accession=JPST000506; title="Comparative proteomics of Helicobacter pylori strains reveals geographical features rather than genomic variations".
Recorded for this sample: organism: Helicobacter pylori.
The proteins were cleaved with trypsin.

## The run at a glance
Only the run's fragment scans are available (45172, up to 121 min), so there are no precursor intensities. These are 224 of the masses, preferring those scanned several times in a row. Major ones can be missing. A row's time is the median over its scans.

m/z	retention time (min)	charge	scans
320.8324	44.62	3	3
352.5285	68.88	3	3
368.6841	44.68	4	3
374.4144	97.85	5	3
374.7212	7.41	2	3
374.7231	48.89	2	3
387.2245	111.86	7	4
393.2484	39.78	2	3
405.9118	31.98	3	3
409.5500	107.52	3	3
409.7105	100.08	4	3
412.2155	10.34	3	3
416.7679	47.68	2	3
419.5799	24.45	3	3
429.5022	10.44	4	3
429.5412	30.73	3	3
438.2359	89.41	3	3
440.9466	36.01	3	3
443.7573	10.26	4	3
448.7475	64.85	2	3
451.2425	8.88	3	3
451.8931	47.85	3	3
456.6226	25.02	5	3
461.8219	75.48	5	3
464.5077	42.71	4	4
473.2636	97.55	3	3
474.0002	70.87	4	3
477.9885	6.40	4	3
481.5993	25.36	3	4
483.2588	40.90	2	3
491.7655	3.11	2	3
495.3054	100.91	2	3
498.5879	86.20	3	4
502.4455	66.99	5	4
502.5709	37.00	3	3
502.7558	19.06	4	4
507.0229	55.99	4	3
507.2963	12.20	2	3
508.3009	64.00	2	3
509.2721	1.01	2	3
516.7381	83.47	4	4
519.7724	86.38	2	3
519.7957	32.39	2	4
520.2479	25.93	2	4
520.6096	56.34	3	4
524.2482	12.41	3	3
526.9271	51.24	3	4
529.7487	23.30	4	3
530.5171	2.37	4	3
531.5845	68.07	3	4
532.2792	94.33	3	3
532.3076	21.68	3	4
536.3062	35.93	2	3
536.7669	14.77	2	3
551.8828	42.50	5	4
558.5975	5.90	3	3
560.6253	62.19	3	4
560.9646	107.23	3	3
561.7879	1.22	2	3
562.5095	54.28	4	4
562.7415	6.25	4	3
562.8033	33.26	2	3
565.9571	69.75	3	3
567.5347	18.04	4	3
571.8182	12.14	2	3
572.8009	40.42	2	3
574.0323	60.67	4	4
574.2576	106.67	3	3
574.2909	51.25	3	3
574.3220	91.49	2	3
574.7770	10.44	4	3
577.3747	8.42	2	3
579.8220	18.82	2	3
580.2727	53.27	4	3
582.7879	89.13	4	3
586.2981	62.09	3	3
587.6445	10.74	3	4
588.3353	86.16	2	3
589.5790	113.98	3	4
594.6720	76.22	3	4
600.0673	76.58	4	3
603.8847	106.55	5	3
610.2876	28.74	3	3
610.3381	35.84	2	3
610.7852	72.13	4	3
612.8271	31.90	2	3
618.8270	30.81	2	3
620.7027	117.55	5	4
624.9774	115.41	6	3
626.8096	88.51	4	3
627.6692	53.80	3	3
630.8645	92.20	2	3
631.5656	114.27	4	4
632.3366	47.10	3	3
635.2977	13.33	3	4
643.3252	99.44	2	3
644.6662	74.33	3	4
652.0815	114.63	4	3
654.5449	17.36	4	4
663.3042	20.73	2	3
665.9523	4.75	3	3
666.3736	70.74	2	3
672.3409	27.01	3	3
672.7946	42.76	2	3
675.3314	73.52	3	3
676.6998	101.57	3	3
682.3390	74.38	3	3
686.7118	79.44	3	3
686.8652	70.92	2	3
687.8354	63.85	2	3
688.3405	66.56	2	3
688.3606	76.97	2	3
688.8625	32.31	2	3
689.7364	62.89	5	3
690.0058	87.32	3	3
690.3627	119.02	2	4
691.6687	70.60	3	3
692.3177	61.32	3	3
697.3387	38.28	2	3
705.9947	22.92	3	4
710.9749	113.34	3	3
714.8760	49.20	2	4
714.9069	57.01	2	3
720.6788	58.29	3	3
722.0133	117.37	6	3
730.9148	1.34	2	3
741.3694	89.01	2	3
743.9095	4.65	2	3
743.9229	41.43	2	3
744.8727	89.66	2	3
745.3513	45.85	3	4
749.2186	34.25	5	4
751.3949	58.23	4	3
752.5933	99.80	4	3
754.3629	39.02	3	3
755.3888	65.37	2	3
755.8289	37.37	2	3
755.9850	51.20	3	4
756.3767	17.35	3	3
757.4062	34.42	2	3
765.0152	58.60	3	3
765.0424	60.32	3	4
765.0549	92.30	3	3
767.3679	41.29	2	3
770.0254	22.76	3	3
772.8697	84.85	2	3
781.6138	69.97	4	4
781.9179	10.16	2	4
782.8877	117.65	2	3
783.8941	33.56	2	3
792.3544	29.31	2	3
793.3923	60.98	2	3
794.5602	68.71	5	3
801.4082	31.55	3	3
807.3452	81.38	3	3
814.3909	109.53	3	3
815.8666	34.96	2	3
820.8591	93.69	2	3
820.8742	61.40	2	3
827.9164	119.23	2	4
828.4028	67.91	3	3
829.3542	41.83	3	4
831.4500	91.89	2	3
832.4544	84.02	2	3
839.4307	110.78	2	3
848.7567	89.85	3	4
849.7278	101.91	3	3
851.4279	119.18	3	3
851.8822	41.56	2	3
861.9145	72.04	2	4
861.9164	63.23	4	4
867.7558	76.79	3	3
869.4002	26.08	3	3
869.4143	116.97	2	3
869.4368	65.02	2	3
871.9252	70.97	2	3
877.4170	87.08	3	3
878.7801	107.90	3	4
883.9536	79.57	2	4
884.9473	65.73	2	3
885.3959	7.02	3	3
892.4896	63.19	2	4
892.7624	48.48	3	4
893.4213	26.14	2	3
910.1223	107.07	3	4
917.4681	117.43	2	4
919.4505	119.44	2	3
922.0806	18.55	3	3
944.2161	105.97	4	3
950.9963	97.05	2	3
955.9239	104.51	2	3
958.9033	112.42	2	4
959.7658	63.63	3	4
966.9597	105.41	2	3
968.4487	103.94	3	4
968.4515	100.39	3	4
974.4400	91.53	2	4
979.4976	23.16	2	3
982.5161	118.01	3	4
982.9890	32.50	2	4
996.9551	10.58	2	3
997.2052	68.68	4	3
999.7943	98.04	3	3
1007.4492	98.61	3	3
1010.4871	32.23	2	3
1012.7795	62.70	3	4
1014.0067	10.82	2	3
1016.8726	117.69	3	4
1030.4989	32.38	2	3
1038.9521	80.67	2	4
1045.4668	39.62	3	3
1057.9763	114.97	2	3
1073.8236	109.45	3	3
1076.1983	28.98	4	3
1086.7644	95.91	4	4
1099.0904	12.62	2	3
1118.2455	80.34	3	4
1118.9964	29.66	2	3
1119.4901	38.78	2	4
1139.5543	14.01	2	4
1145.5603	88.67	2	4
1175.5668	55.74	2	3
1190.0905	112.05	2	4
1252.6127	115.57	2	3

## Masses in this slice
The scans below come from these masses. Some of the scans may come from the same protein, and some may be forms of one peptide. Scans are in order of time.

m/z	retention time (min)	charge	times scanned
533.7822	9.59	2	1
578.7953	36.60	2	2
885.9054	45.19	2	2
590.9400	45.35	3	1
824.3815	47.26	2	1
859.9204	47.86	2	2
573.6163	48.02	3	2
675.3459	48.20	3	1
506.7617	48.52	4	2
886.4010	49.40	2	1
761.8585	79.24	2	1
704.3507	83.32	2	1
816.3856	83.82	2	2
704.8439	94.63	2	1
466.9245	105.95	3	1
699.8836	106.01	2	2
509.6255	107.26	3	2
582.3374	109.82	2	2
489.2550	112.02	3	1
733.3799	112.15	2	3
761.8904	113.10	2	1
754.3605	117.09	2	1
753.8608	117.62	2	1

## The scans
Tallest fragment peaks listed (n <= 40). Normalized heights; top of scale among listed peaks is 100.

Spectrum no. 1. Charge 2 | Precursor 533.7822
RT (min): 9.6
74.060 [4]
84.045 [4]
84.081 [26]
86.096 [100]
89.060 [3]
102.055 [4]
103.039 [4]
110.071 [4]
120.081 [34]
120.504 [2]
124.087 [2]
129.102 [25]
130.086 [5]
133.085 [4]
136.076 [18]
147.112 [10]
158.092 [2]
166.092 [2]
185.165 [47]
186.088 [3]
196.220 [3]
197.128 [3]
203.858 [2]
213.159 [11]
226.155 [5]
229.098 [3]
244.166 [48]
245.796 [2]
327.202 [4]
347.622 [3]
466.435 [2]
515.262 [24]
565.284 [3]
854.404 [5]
Suggested sequence: LVNAFYDPK (strong)
From: Bifunctional diaminohydroxyphosphoribosylaminopyrimidine deaminase/5-amino-6-(5-phosphoribosylamino)uracil reductase (HGK51_07285, A0ABD7CE54)
Ion assignments:
84.081: immonium K-NH3
86.096: immonium L/I
120.081: immonium F
129.102: y1-H2O
130.086: y1-NH3
136.076: immonium Y
147.112: y1
158.092: int NA-CO
185.165: a2
186.088: int NA
213.159: b2
226.155: y2-H2O
244.166: y2
327.202: b3
854.404: y7

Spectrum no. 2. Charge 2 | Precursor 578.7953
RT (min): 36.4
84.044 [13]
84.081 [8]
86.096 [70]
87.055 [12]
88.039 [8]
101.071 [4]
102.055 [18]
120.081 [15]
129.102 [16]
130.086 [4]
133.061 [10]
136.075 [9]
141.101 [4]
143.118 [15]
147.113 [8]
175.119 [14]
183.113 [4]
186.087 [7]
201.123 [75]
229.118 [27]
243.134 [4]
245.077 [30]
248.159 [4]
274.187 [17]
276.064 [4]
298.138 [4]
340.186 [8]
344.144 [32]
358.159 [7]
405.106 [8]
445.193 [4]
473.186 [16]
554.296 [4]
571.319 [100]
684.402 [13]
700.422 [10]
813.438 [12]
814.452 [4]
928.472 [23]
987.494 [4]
Suggested sequence: DLDEIPAEVR (very strong)
From: Lon protease (lon, P55995)
Ion assignments:
84.044: immonium E-H2O
86.096: immonium L/I
88.039: a1
102.055: immonium E
175.119: y1
201.123: a2
229.118: b2
243.134: int EI
245.077: int DE
274.187: y2
298.138: int PAE
340.186: int EIP
344.144: b3
358.159: int LDE
445.193: a4
473.186: b4
554.296: y5-NH3
571.319: y5
684.402: y6
813.438: y7
928.472: y8

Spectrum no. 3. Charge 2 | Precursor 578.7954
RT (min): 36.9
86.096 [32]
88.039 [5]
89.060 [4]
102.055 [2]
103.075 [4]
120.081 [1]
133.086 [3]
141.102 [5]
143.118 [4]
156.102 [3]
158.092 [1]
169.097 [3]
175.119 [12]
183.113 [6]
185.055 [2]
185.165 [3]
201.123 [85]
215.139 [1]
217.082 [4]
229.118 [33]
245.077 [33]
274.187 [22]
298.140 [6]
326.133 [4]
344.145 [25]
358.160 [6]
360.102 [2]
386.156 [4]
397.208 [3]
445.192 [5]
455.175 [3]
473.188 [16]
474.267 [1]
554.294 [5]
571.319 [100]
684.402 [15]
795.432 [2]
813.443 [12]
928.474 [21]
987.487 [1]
Same precursor as scan 2. Recurring here: that scan's b3, b4, y1, y2, y5, y6, y7 and y8.
Suggested sequence: DLDEIPAEVR (very strong)
From: Lon protease (lon, P55995)
Ion assignments:
86.096: immonium L/I
88.039: a1
102.055: immonium E
141.102: int PA-CO
158.092: y1-NH3
169.097: int PA
175.119: y1
201.123: a2
217.082: int DE-CO
229.118: b2
245.077: int DE
274.187: y2
298.140: int PAE
326.133: b3-H2O
344.145: b3
358.160: int LDE
397.208: int PAEV
445.192: a4
455.175: b4-H2O
473.188: b4
474.267: y4
554.294: y5-NH3
571.319: y5
684.402: y6
795.432: y7-H2O
813.443: y7
928.474: y8

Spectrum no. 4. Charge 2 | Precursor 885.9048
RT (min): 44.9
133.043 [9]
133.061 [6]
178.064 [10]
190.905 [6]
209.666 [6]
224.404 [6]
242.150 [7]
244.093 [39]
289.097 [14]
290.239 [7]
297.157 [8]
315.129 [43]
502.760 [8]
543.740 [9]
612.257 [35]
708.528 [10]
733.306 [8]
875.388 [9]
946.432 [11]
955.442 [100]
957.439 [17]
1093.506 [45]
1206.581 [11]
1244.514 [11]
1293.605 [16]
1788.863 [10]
Suggested sequence: DQAYSLFANNNTEQR (very strong)
From: Lon protease (lon, P55995)
Ion assignments:
244.093: b2
315.129: b3
875.388: y7
946.432: y8
1093.506: y9
1206.581: y10
1293.605: y11

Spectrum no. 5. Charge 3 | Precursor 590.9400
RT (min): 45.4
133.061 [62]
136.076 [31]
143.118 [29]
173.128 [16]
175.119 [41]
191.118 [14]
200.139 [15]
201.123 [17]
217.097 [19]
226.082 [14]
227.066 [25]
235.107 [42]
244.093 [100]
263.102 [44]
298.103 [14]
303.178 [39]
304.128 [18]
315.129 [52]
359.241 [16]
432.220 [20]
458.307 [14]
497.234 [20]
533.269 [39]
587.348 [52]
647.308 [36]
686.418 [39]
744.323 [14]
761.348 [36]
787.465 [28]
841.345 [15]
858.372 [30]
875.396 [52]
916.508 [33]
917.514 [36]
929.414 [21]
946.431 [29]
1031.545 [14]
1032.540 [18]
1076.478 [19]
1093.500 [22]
The same neutral mass as scan 4, at another charge and at about the same time. Shared peaks include scan 4's b2, b3, y7, y8 and y9.
Suggested sequence: DQAYSLFANNNTEQR (very strong)
From: Lon protease (lon, P55995)
Ion assignments:
136.076: immonium Y
173.128: int SL-CO
175.119: y1
201.123: int SL
226.082: b2-H2O
227.066: b2-NH3
235.107: int AY
244.093: b2
298.103: b3-NH3
303.178: y2
315.129: b3
432.220: y3
533.269: y4
647.308: y5
744.323: y6-NH3
761.348: y6
858.372: y7-NH3
875.396: y7
929.414: y8-NH3
946.431: y8
1076.478: y9-NH3
1093.500: y9
Probably mixed in: FDETVEVALR (2+, m/z 589.81): b2 263.102, y3 359.241, y4 458.307, y5 587.348, y6 686.418, y7 787.465, y8 916.508

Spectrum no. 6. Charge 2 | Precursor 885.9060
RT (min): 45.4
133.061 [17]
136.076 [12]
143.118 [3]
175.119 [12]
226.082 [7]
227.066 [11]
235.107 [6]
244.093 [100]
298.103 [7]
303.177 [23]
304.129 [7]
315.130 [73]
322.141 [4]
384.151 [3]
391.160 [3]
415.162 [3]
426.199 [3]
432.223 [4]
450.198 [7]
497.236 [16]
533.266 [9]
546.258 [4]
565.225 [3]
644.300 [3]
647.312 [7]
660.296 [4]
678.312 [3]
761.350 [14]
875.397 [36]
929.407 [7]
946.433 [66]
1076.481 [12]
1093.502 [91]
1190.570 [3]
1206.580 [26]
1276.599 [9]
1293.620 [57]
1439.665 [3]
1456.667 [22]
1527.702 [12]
The same neutral mass as scan 5, in a different charge state and at about the same time. Recurring here: scan 5's y2, y3, y4, y5, y6, y7, y8 and y9.
Suggested sequence: DQAYSLFANNNTEQR (very strong)
From: Lon protease (lon, P55995)
Ion assignments:
136.076: immonium Y
175.119: y1
226.082: b2-H2O
227.066: b2-NH3
235.107: int AY
244.093: b2
298.103: b3-NH3
303.177: y2
304.129: int AYS-H2O
315.130: b3
322.141: int AYS
432.223: y3
450.198: int QAYS
533.266: y4
565.225: b5
647.312: y5
660.296: b6-H2O
678.312: b6
761.350: y6
875.397: y7
929.407: y8-NH3
946.433: y8
1076.481: y9-NH3
1093.502: y9
1206.580: y10
1276.599: y11-NH3
1293.620: y11
1439.665: y12-NH3
1456.667: y12
1527.702: y13

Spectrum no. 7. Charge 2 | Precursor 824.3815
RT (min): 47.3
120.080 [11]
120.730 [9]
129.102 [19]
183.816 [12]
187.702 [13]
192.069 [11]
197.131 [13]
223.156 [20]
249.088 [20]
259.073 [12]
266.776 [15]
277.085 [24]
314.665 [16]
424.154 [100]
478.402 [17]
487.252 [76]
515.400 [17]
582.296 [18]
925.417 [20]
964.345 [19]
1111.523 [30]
Suggested sequence: M(ox)EFISVSSYTPNEK (strong)
From: Lon protease (lon, P55995)
Ion assignments:
120.080: immonium F
129.102: y1-H2O
249.088: a2
259.073: b2-H2O
277.085: b2
424.154: b3
487.252: y4
925.417: y8
1111.523: y10

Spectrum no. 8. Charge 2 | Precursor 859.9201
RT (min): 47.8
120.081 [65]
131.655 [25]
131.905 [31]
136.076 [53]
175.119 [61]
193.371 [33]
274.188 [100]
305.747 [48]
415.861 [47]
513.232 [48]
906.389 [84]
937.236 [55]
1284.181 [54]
Compared with scan 3, this peptide measures about 562.25 Da heavier. The peaks in common include that scan's y1 and y2. Shifted by that mass: that scan's b3 to 906.389 (b7 here).
Suggested sequence: NYERDLDEIPAEVR (weak)
From: Lon protease (lon, P55995), if the peptide is right
Ion assignments:
136.076: immonium Y
175.119: y1
274.188: y2
906.389: b7

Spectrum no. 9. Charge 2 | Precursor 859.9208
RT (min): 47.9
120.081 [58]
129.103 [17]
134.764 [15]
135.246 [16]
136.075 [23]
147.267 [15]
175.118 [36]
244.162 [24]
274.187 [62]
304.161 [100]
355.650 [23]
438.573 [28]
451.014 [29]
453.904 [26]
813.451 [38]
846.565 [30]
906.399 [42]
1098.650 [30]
Against scan 3, the neutral mass is about 562.25 Da heavier. Recurring here: that scan's y1, y2 and y7. Moved by the same mass: scan 3's b3 to 906.399 (b7 here).
Suggested sequence: NYERDLDEIPAEVR (weak)
From: Lon protease (lon, P55995), if the peptide is right
Ion assignments:
136.075: immonium Y
175.118: y1
274.187: y2
813.451: y7
906.399: b7

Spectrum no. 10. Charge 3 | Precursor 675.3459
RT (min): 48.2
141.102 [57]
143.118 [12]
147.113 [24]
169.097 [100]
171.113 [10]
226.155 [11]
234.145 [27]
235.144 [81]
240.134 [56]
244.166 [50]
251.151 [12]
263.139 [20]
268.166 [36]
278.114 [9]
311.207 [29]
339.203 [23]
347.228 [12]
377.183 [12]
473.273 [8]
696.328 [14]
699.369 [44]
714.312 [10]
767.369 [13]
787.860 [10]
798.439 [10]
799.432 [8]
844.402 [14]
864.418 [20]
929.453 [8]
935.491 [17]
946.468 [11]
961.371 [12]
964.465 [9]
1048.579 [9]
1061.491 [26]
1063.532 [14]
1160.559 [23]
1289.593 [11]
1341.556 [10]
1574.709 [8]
Suggested sequence: VYNAYDLHLHVPEGATPK (very strong)
From: Lon protease (lon, P55995)
Ion assignments:
147.113: y1
226.155: y2-H2O
235.144: a2
244.166: y2
263.139: b2
377.183: b3
473.273: y5
699.369: y7
798.439: y8
935.491: y9
1048.579: y10

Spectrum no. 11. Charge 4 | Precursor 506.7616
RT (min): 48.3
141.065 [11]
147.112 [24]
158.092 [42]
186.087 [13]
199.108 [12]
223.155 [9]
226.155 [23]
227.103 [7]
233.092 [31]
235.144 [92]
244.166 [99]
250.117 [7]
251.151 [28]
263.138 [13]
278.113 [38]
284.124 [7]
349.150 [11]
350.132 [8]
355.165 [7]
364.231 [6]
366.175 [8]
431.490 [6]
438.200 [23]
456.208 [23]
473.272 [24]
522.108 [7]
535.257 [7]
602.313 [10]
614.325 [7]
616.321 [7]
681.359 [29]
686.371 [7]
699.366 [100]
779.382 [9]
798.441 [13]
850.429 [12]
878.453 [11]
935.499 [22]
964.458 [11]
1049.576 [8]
Same neutral mass as scan 10, at another charge and at about the same time. Shared peaks include that scan's b2, y1, y2, y5, y7, y8 and y9.
Suggested sequence: VYNAYDLHLHVPEGATPK (strong)
From: Lon protease (lon, P55995)
Ion assignments:
147.112: y1
158.092: int NA-CO
186.087: int NA
199.108: int TP
223.155: int LH-CO
226.155: y2-H2O
227.103: int PE
235.144: a2
244.166: y2
250.117: int YN-CO
251.151: int LH
263.138: b2
278.113: int YN
284.124: int PEG
349.150: int YNA
350.132: int AYD
364.231: int LHL
366.175: int DLH
456.208: int PEGAT
473.272: y5
602.313: y6
681.359: y7-H2O
699.366: y7
798.441: y8
935.499: y9

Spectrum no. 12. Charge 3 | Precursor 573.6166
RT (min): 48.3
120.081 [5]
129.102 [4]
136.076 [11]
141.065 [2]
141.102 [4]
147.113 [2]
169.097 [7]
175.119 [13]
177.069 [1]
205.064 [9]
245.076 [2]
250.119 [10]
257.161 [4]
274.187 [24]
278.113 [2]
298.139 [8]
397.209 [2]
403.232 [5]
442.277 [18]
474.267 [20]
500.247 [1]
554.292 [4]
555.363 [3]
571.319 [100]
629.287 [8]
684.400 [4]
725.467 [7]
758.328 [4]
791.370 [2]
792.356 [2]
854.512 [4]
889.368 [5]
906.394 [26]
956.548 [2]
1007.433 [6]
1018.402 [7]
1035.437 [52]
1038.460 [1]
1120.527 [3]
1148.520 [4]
Against scan 3, the neutral mass is about 562.25 Da heavier. Shared peaks include that scan's y1, y2, y4, y5 and y6. Shifted by that mass: scan 3's b2 to 791.370 (b6 here), b3 to 906.394 (b7 here), b4 to 1035.437 (b8 here).
Suggested sequence: NYERDLDEIPAEVR (very strong)
From: Lon protease (lon, P55995)
Ion assignments:
136.076: immonium Y
141.102: int PA-CO
169.097: int PA
175.119: y1
245.076: int DE
250.119: a2
257.161: y2-NH3
274.187: y2
278.113: b2
298.139: int PAE
397.209: int PAEV
403.232: y3
474.267: y4
500.247: int RDLD
554.292: y5-NH3
571.319: y5
684.400: y6
791.370: b6
889.368: b7-NH3
906.394: b7
1018.402: b8-NH3
1035.437: b8
1120.527: a9
1148.520: b9

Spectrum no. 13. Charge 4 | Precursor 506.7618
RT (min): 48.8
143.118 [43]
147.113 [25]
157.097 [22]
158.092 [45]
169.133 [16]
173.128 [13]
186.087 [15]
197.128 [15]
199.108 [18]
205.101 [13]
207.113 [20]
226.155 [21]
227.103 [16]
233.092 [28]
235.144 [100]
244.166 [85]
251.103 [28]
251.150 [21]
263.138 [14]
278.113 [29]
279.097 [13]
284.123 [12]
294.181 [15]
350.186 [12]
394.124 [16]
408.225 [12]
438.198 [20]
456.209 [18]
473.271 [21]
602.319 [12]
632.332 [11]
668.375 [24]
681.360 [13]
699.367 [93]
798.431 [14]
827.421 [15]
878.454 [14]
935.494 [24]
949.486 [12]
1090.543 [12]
The same precursor as scan 11. Shared peaks include that scan's b2, y1, y2, y5, y6, y7, y8 and y9.
Suggested sequence: VYNAYDLHLHVPEGATPK (strong)
From: Lon protease (lon, P55995)
Ion assignments:
147.113: y1
158.092: int NA-CO
169.133: int VP-CO
186.087: int NA
197.128: int VP
199.108: int TP
226.155: y2-H2O
227.103: int PE
235.144: a2
244.166: y2
251.103: int YD-CO
251.150: int LH
263.138: b2
278.113: int YN
279.097: int YD
284.123: int PEG
350.186: y7 2+
456.209: int PEGAT
473.271: y5
602.319: y6
681.360: y7-H2O
699.367: y7
798.431: y8
935.494: y9

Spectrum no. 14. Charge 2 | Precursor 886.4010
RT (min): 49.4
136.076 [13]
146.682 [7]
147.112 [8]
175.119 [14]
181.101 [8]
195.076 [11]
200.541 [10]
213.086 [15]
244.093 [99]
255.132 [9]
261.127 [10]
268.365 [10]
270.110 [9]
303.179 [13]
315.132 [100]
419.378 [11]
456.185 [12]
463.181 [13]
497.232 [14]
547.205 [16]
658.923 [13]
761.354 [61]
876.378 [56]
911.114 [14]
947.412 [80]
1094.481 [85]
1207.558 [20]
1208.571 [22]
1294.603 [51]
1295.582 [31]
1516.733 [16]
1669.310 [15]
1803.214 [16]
Against scan 5, this peptide measures about 0.99 Da heavier. The peaks in common include that scan's b2, b3, y1, y2 and y6. Shifted by that mass: that scan's y7 to 876.378, y8 to 947.412, y9 to 1094.481.
Suggested sequence: DQAYSLFAN(deam)NNTEQR (strong)
From: Lon protease (lon, P55995)
Ion assignments:
136.076: immonium Y
175.119: y1
244.093: b2
303.179: y2
315.132: b3
547.205: b5-H2O
761.354: y6
876.378: y7
947.412: y8
1094.481: y9
1207.558: y10
1208.571: y10 13C
1294.603: y11

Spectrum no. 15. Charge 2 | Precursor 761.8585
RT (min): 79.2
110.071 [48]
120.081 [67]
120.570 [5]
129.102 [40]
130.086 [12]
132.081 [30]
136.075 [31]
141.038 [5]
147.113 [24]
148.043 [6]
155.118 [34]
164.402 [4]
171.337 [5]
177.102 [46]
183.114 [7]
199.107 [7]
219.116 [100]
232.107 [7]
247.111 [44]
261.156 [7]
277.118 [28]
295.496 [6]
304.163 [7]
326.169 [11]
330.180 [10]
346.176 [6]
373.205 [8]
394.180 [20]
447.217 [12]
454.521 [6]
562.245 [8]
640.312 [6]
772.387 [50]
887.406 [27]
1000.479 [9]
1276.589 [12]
Suggested sequence: M(ox)VFEIDPIDGENK (very strong)
From: a variant or close relative of Lon protease (lon, P55995)
Ion assignments:
120.081: immonium F
129.102: y1-H2O
130.086: y1-NH3
147.113: y1
183.114: b2-CH4SO
219.116: a2
247.111: b2
261.156: y2
277.118: int FE
326.169: int IDP
330.180: b3-CH4SO
394.180: b3
447.217: y4
562.245: y5
772.387: y7
887.406: y8
1000.479: y9
1276.589: y11

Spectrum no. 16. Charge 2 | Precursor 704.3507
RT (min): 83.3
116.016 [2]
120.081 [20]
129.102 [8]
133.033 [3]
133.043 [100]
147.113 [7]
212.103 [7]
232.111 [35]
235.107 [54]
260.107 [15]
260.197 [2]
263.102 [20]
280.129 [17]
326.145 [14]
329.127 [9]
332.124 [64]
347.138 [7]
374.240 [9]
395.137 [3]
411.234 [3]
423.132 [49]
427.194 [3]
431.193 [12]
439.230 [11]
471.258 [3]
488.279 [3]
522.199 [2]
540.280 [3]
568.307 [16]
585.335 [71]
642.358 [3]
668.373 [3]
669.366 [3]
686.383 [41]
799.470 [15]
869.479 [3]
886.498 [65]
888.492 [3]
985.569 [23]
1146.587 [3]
Suggested sequence: DFC(cam)VSITPNNLK (very strong)
From: Lon protease (lon, P55995)
Ion assignments:
120.081: immonium F
129.102: y1-H2O
133.043: immonium C(cam)
147.113: y1
212.103: int PN
232.111: int C(cam)V-CO
235.107: a2
260.107: int C(cam)V
260.197: y2
263.102: b2
326.145: int PNN
329.127: int C(cam)VS-H2O
347.138: int C(cam)VS
374.240: y3
395.137: a3
423.132: b3
427.194: int TPNN
439.230: int PNNL
471.258: y4-NH3
488.279: y4
522.199: b4
568.307: y5-NH3
585.335: y5
668.373: y6-H2O
686.383: y6
799.470: y7
869.479: y8-NH3
886.498: y8
985.569: y9

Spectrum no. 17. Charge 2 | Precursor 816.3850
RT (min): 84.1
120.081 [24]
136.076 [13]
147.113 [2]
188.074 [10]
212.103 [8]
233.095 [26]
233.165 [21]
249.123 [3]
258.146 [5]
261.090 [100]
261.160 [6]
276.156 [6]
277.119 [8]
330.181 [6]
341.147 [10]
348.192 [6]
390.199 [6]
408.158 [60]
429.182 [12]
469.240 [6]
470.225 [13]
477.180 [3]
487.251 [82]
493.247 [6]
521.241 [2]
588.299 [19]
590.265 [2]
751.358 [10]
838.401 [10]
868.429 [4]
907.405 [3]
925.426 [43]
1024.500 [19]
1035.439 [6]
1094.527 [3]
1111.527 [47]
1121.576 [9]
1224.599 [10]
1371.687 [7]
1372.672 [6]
Compared with scan 7, the neutral mass is about 15.99 Da lighter. The peaks in common include scan 7's y4, y8 and y10. Shifted by that mass: scan 7's b2 to 261.090, b3 to 408.158.
Suggested sequence: MEFISVSSYTPNEK (very strong)
From: Lon protease (lon, P55995)
Ion assignments:
120.081: immonium F
136.076: immonium Y
147.113: y1
212.103: int PN
233.095: a2
233.165: int FI-CO
249.123: int EF-CO
258.146: y2-H2O
261.090: b2
261.160: int FI
276.156: y2
277.119: int EF
330.181: int FIS-H2O
341.147: int PNE
348.192: int FIS
390.199: y3
408.158: b3
469.240: y4-H2O
470.225: y4-NH3
487.251: y4
493.247: a4
521.241: b4
588.299: y5
590.265: b5-H2O
751.358: y6
838.401: y7
925.426: y8
1024.500: y9
1111.527: y10
1371.687: y12

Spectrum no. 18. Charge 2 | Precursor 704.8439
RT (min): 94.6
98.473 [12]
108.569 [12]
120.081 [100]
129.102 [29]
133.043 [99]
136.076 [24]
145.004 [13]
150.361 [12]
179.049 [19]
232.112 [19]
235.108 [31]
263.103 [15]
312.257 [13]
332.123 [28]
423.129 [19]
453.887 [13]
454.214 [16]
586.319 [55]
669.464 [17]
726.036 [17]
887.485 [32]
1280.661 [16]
Suggested sequence: DFC(cam)VSITPDNLK (strong)
From: Lon protease (lon, P55995) (or a close relative)
Ion assignments:
120.081: immonium F
129.102: y1-H2O
133.043: immonium C(cam)
235.108: a2
263.103: b2
423.129: b3
586.319: y5
887.485: y8

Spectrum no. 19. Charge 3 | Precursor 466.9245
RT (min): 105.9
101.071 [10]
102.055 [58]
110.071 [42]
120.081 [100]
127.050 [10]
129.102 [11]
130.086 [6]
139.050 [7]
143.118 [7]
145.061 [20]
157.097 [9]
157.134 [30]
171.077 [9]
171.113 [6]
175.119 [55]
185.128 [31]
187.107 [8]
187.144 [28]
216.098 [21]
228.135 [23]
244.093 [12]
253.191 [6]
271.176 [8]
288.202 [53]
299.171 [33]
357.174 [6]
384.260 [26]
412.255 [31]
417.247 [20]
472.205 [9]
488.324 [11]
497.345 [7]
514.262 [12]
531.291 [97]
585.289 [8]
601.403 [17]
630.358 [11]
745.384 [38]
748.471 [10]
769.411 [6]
Suggested sequence: IALGGLEDVNELR (very strong)
From: Lon protease (lon, P55995)
Ion assignments:
102.055: immonium E
143.118: int LG-CO
157.134: a2
171.113: int LG
175.119: y1
185.128: b2
216.098: int NE-CO
228.135: int LGG
244.093: int NE
271.176: y2-NH3
288.202: y2
299.171: int ALGG
384.260: a5
412.255: b5
417.247: y3
514.262: y4-NH3
531.291: y4
630.358: y5
745.384: y6
769.411: b8

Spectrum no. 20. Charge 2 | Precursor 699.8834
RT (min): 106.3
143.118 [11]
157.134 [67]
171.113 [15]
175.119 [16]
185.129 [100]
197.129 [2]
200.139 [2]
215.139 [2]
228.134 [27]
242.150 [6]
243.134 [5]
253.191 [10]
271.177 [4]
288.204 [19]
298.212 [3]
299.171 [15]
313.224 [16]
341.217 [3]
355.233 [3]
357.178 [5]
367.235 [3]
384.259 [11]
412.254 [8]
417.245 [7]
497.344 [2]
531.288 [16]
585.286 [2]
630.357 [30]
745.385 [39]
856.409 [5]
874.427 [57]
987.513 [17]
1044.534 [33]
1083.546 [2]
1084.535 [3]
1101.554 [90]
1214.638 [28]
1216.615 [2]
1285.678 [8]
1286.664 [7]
The same neutral mass as scan 19, in a different charge state and at about the same time. Shared peaks include scan 19's b2, b5, y1, y2, y3, y4, y5 and y6.
Suggested sequence: IALGGLEDVNELR (very strong)
From: Lon protease (lon, P55995)
Ion assignments:
143.118: int LG-CO
157.134: a2
171.113: int LG
175.119: y1
185.129: b2
215.139: int LE-CO
228.134: int LGG
242.150: int ALG
243.134: int LE
271.177: y2-NH3
288.204: y2
298.212: b3
299.171: int ALGG
341.217: int LGGL
355.233: b4
357.178: int NEL
384.259: a5
412.254: b5
417.245: y3
531.288: y4
630.357: y5
745.385: y6
856.409: y7-H2O
874.427: y7
987.513: y8
1044.534: y9
1083.546: y10-H2O
1084.535: y10-NH3
1101.554: y10
1214.638: y11
1285.678: y12

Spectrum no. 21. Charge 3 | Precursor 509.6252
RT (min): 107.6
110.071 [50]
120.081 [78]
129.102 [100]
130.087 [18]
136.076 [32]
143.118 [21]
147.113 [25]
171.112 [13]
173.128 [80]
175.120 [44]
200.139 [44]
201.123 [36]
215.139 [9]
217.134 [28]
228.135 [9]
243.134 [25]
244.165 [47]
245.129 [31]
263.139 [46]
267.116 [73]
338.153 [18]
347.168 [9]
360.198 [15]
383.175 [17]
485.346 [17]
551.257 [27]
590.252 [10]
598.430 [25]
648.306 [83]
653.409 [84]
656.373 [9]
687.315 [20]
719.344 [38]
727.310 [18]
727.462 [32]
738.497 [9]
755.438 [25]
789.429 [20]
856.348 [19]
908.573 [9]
Suggested sequence: TPAC(cam)SGLLEILKPK (strong)
From: Bifunctional diaminohydroxyphosphoribosylaminopyrimidine deaminase/5-amino-6-(5-phosphoribosylamino)uracil reductase (HGK51_07285, A0ABD7CE54)
Ion assignments:
129.102: y1-H2O
130.087: y1-NH3
147.113: y1
171.112: a2
244.165: y2
485.346: y4
598.430: y5
656.373: y12-NH3 2+
687.315: b7

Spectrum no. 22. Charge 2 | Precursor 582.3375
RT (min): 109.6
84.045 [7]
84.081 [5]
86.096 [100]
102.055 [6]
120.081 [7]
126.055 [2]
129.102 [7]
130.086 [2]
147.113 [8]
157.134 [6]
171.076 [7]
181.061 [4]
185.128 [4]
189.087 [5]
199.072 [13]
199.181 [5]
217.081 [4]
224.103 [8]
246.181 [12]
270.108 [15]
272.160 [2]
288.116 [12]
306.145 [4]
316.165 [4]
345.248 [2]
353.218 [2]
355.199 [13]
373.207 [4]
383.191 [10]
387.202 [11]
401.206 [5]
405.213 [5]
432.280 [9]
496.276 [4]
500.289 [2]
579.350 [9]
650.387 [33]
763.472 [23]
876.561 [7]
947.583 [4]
Suggested sequence: ESAIIAFSVVK (weak); else ESALIAFSVVK (weak)
Mass alone cannot separate the I and L versions.
From: Lon protease (lon, P55995)
Ion assignments for the first candidate:
84.045: immonium E-H2O
84.081: immonium K-NH3
86.096: immonium L/I
102.055: a1
120.081: immonium F
129.102: y1-H2O
130.086: y1-NH3
147.113: y1
157.134: int AI-CO
185.128: int AI
189.087: a2
199.072: b2-H2O
217.081: b2
246.181: y2
270.108: b3-H2O
272.160: int SAI
288.116: b3
306.145: int AFS
345.248: y3
373.207: a4
383.191: b4-H2O
401.206: b4
405.213: int AFSV
432.280: y4
496.276: b5-H2O
579.350: y5
650.387: y6
763.472: y7
876.561: y8
947.583: y9

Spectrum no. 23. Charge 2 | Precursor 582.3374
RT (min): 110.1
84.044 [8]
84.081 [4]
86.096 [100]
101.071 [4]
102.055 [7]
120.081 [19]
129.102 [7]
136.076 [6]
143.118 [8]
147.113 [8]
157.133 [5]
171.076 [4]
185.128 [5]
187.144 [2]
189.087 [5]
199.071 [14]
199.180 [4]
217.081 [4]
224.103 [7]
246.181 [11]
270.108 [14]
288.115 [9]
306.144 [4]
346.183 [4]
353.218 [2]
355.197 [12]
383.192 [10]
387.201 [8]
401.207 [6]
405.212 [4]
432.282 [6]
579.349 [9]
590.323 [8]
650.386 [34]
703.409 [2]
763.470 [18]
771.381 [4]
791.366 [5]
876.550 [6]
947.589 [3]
Suggested sequence: ESAIIAFSVVK (weak); else ESALIAFSVVK (weak)
Mass alone cannot separate the I and L versions.
From: Lon protease (lon, P55995)
Ion assignments for the first candidate:
84.044: immonium E-H2O
84.081: immonium K-NH3
86.096: immonium L/I
102.055: a1
120.081: immonium F
129.102: y1-H2O
147.113: y1
157.133: int AI-CO
185.128: int AI
189.087: a2
199.071: b2-H2O
217.081: b2
246.181: y2
270.108: b3-H2O
288.115: b3
306.144: int AFS
383.192: b4-H2O
401.207: b4
405.212: int AFSV
432.282: y4
579.349: y5
650.386: y6
763.470: y7
876.550: y8
947.589: y9

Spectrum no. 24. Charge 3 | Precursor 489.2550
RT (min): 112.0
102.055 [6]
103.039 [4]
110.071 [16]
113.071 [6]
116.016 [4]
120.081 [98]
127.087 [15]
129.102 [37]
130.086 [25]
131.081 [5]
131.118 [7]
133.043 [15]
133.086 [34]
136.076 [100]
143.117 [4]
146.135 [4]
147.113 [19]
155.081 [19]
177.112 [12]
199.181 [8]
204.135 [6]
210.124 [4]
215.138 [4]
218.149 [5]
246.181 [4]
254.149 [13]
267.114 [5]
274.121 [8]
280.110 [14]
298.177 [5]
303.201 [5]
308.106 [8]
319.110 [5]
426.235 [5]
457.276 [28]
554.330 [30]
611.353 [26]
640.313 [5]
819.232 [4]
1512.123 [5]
Suggested sequence: GTILC(cam)FYGPPGVGK (strong)
From: Lon protease (lon, P55995)
Ion assignments:
120.081: immonium F
127.087: int GP-CO
129.102: y1-H2O
130.086: y1-NH3
131.081: a2
133.043: immonium C(cam)
136.076: immonium Y
147.113: y1
155.081: int GP
204.135: y2
215.138: int TI
254.149: b3-H2O
274.121: int LC(cam)
280.110: int C(cam)F-CO
303.201: y3
308.106: int C(cam)F
457.276: y5
554.330: y6
611.353: y7

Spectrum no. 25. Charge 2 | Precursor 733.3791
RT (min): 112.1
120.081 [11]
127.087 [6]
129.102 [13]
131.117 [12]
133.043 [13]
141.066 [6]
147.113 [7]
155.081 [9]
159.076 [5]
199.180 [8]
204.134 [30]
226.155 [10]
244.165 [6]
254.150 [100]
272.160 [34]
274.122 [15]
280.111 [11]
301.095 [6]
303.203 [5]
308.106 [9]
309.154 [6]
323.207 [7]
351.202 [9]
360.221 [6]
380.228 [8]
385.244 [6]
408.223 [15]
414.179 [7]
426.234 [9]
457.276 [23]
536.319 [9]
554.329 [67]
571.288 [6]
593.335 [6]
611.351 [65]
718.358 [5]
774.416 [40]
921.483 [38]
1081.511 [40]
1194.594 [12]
The same neutral mass as scan 24, at another charge and at about the same time. The peaks in common include that scan's y1, y2, y3, y5, y6 and y7.
Suggested sequence: GTILC(cam)FYGPPGVGK (very strong)
From: Lon protease (lon, P55995)
Ion assignments:
120.081: immonium F
127.087: int GP-CO
129.102: y1-H2O
133.043: immonium C(cam)
141.066: b2-H2O
147.113: y1
155.081: int GP
159.076: b2
204.134: y2
244.165: a3
254.150: b3-H2O
272.160: b3
274.122: int LC(cam)
280.111: int C(cam)F-CO
303.203: y3
308.106: int C(cam)F
309.154: int GPPG
351.202: int PPGV
360.221: y4
385.244: b4
408.223: int PPGVG
457.276: y5
554.329: y6
611.351: y7
774.416: y8
921.483: y9
1081.511: y10
1194.594: y11

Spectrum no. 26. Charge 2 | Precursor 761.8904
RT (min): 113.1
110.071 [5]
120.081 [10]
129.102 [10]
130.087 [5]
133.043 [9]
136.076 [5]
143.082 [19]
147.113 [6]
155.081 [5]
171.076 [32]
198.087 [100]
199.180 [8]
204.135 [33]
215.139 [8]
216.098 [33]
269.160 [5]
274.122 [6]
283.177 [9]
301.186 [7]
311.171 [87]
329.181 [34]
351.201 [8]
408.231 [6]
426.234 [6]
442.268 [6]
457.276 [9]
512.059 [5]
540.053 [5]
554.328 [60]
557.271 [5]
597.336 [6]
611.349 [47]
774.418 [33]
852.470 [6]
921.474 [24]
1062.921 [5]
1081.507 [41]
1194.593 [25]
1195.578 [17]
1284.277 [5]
Compared with scan 25, the neutral mass is about 57.02 Da heavier. The peaks in common include that scan's y2, y5, y6, y7, y8, y9, y10 and y11. Moved by the same mass: scan 25's b2 to 216.098, b3 to 329.181, b4 to 442.268.
Suggested sequence: (cam)-GTILC(cam)FYGPPGVGK (moderate)
From: Lon protease (lon, P55995), if the peptide is right
Ion assignments:
120.081: immonium F
129.102: y1-H2O
130.087: y1-NH3
133.043: immonium C(cam)
136.076: immonium Y
147.113: y1
155.081: int GP
198.087: b2-H2O
204.135: y2
215.139: int TI
216.098: b2
274.122: int LC(cam)
301.186: a3
311.171: b3-H2O
329.181: b3
351.201: int PPGV
442.268: b4
457.276: y5
554.328: y6
611.349: y7
774.418: y8
921.474: y9
1081.507: y10
1194.593: y11

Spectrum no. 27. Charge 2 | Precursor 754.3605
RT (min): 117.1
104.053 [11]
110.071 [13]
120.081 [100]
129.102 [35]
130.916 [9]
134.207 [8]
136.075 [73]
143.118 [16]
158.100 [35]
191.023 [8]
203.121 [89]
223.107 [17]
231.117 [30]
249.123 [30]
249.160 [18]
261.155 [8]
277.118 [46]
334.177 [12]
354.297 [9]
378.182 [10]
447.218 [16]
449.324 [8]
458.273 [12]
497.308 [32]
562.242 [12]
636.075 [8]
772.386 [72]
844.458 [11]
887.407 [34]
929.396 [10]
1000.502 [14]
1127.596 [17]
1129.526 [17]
Suggested sequence: MVFEIDPIDGENK as its M+1 isotope (very strong)
From: a variant or close relative of Lon protease (lon, P55995)
Ion assignments:
104.053: immonium M
120.081: immonium F
129.102: y1-H2O
203.121: a2
231.117: b2
249.123: int FE-CO
261.155: y2
277.118: int FE
378.182: b3
447.218: y4
562.242: y5
772.386: y7
887.407: y8
1000.502: y9
1129.526: y10

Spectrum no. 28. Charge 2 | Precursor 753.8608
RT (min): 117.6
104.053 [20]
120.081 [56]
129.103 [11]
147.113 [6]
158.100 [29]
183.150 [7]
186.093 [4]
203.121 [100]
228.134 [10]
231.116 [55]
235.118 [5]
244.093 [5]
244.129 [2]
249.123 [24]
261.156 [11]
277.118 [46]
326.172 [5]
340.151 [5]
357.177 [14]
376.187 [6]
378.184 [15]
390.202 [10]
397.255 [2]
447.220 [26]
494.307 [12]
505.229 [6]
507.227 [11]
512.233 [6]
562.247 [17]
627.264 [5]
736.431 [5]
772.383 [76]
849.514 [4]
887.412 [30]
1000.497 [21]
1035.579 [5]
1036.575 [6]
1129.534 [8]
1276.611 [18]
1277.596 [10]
Against scan 15, the neutral mass is about 16.00 Da lighter. Shared peaks include scan 15's y1, y2, y4, y5, y7, y8, y9 and y11. Shifted by that mass: scan 15's b2 to 231.116, b3 to 378.184.
Suggested sequence: MVFEIDPIDGENK (very strong)
From: a variant or close relative of Lon protease (lon, P55995)
Ion assignments:
104.053: immonium M
120.081: immonium F
129.103: y1-H2O
147.113: y1
203.121: a2
231.116: b2
244.093: int EN
244.129: y2-NH3
249.123: int FE-CO
261.156: y2
277.118: int FE
326.172: int IDP
376.187: int VFE
378.184: b3
390.202: y3
447.220: y4
505.229: int FEID
507.227: b4
512.233: int PIDGE
562.247: y5
772.383: y7
887.412: y8
1000.497: y9
1129.534: y10
1276.611: y11
Probably mixed in: INEIDALIEPHLK (2+, m/z 752.92): b2 228.134, b3 357.177, y3 397.255, y4 494.307, y6 736.431, y7 849.514, y9 1035.579

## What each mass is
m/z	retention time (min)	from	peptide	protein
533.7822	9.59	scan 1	LVNAFYDPK	Bifunctional diaminohydroxyphosphoribosylaminopyrimidine deaminase/5-amino-6-(5-phosphoribosylamino)uracil reductase (A0ABD7CE54)
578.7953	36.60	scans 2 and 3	DLDEIPAEVR	lon
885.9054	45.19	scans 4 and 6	DQAYSLFANNNTEQR	lon
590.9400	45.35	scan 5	DQAYSLFANNNTEQR	lon
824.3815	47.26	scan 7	M(ox)EFISVSSYTPNEK	lon
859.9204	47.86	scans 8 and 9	NYERDLDEIPAEVR (uncertain)	lon, if the peptide is right
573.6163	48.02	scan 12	NYERDLDEIPAEVR	lon
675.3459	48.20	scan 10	VYNAYDLHLHVPEGATPK	lon
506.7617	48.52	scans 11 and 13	VYNAYDLHLHVPEGATPK	lon
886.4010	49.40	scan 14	DQAYSLFAN(deam)NNTEQR	lon
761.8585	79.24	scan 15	M(ox)VFEIDPIDGENK	a variant or close relative of lon
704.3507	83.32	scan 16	DFC(cam)VSITPNNLK	lon
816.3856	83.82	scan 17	MEFISVSSYTPNEK	lon
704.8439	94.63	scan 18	DFC(cam)VSITPDNLK	lon (or a close relative)
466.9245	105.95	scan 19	IALGGLEDVNELR	lon
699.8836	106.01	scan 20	IALGGLEDVNELR	lon
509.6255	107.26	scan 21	TPAC(cam)SGLLEILKPK	Bifunctional diaminohydroxyphosphoribosylaminopyrimidine deaminase/5-amino-6-(5-phosphoribosylamino)uracil reductase (A0ABD7CE54)
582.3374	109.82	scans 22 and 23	ESAIIAFSVVK (I or L uncertain)	lon
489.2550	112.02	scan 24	GTILC(cam)FYGPPGVGK	lon
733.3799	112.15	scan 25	GTILC(cam)FYGPPGVGK	lon
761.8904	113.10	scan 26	(cam)-GTILC(cam)FYGPPGVGK (uncertain)	lon, if the peptide is right
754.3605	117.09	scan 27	MVFEIDPIDGENK as its M+1 isotope	a variant or close relative of lon
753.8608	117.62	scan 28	MVFEIDPIDGENK	a variant or close relative of lon

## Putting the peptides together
- Scans 1 and 21: 2 peptides of Bifunctional diaminohydroxyphosphoribosylaminopyrimidine deaminase/5-amino-6-(5-phosphoribosylamino)uracil reductase (HGK51_07285, A0ABD7CE54). These scans cover residues 112-125 and 265-273 of its 344 residues.
- Scans 2, 3, 4, 5, 6, 7, 10, 11, 12, 13, 14, 15, 16, 17, 18, 19, 20, 22, 23, 24, 25, 27 and 28: 11 peptides of Lon protease (lon, P55995) or of its close relatives. Scans 8, 9 and 26 may belong here too.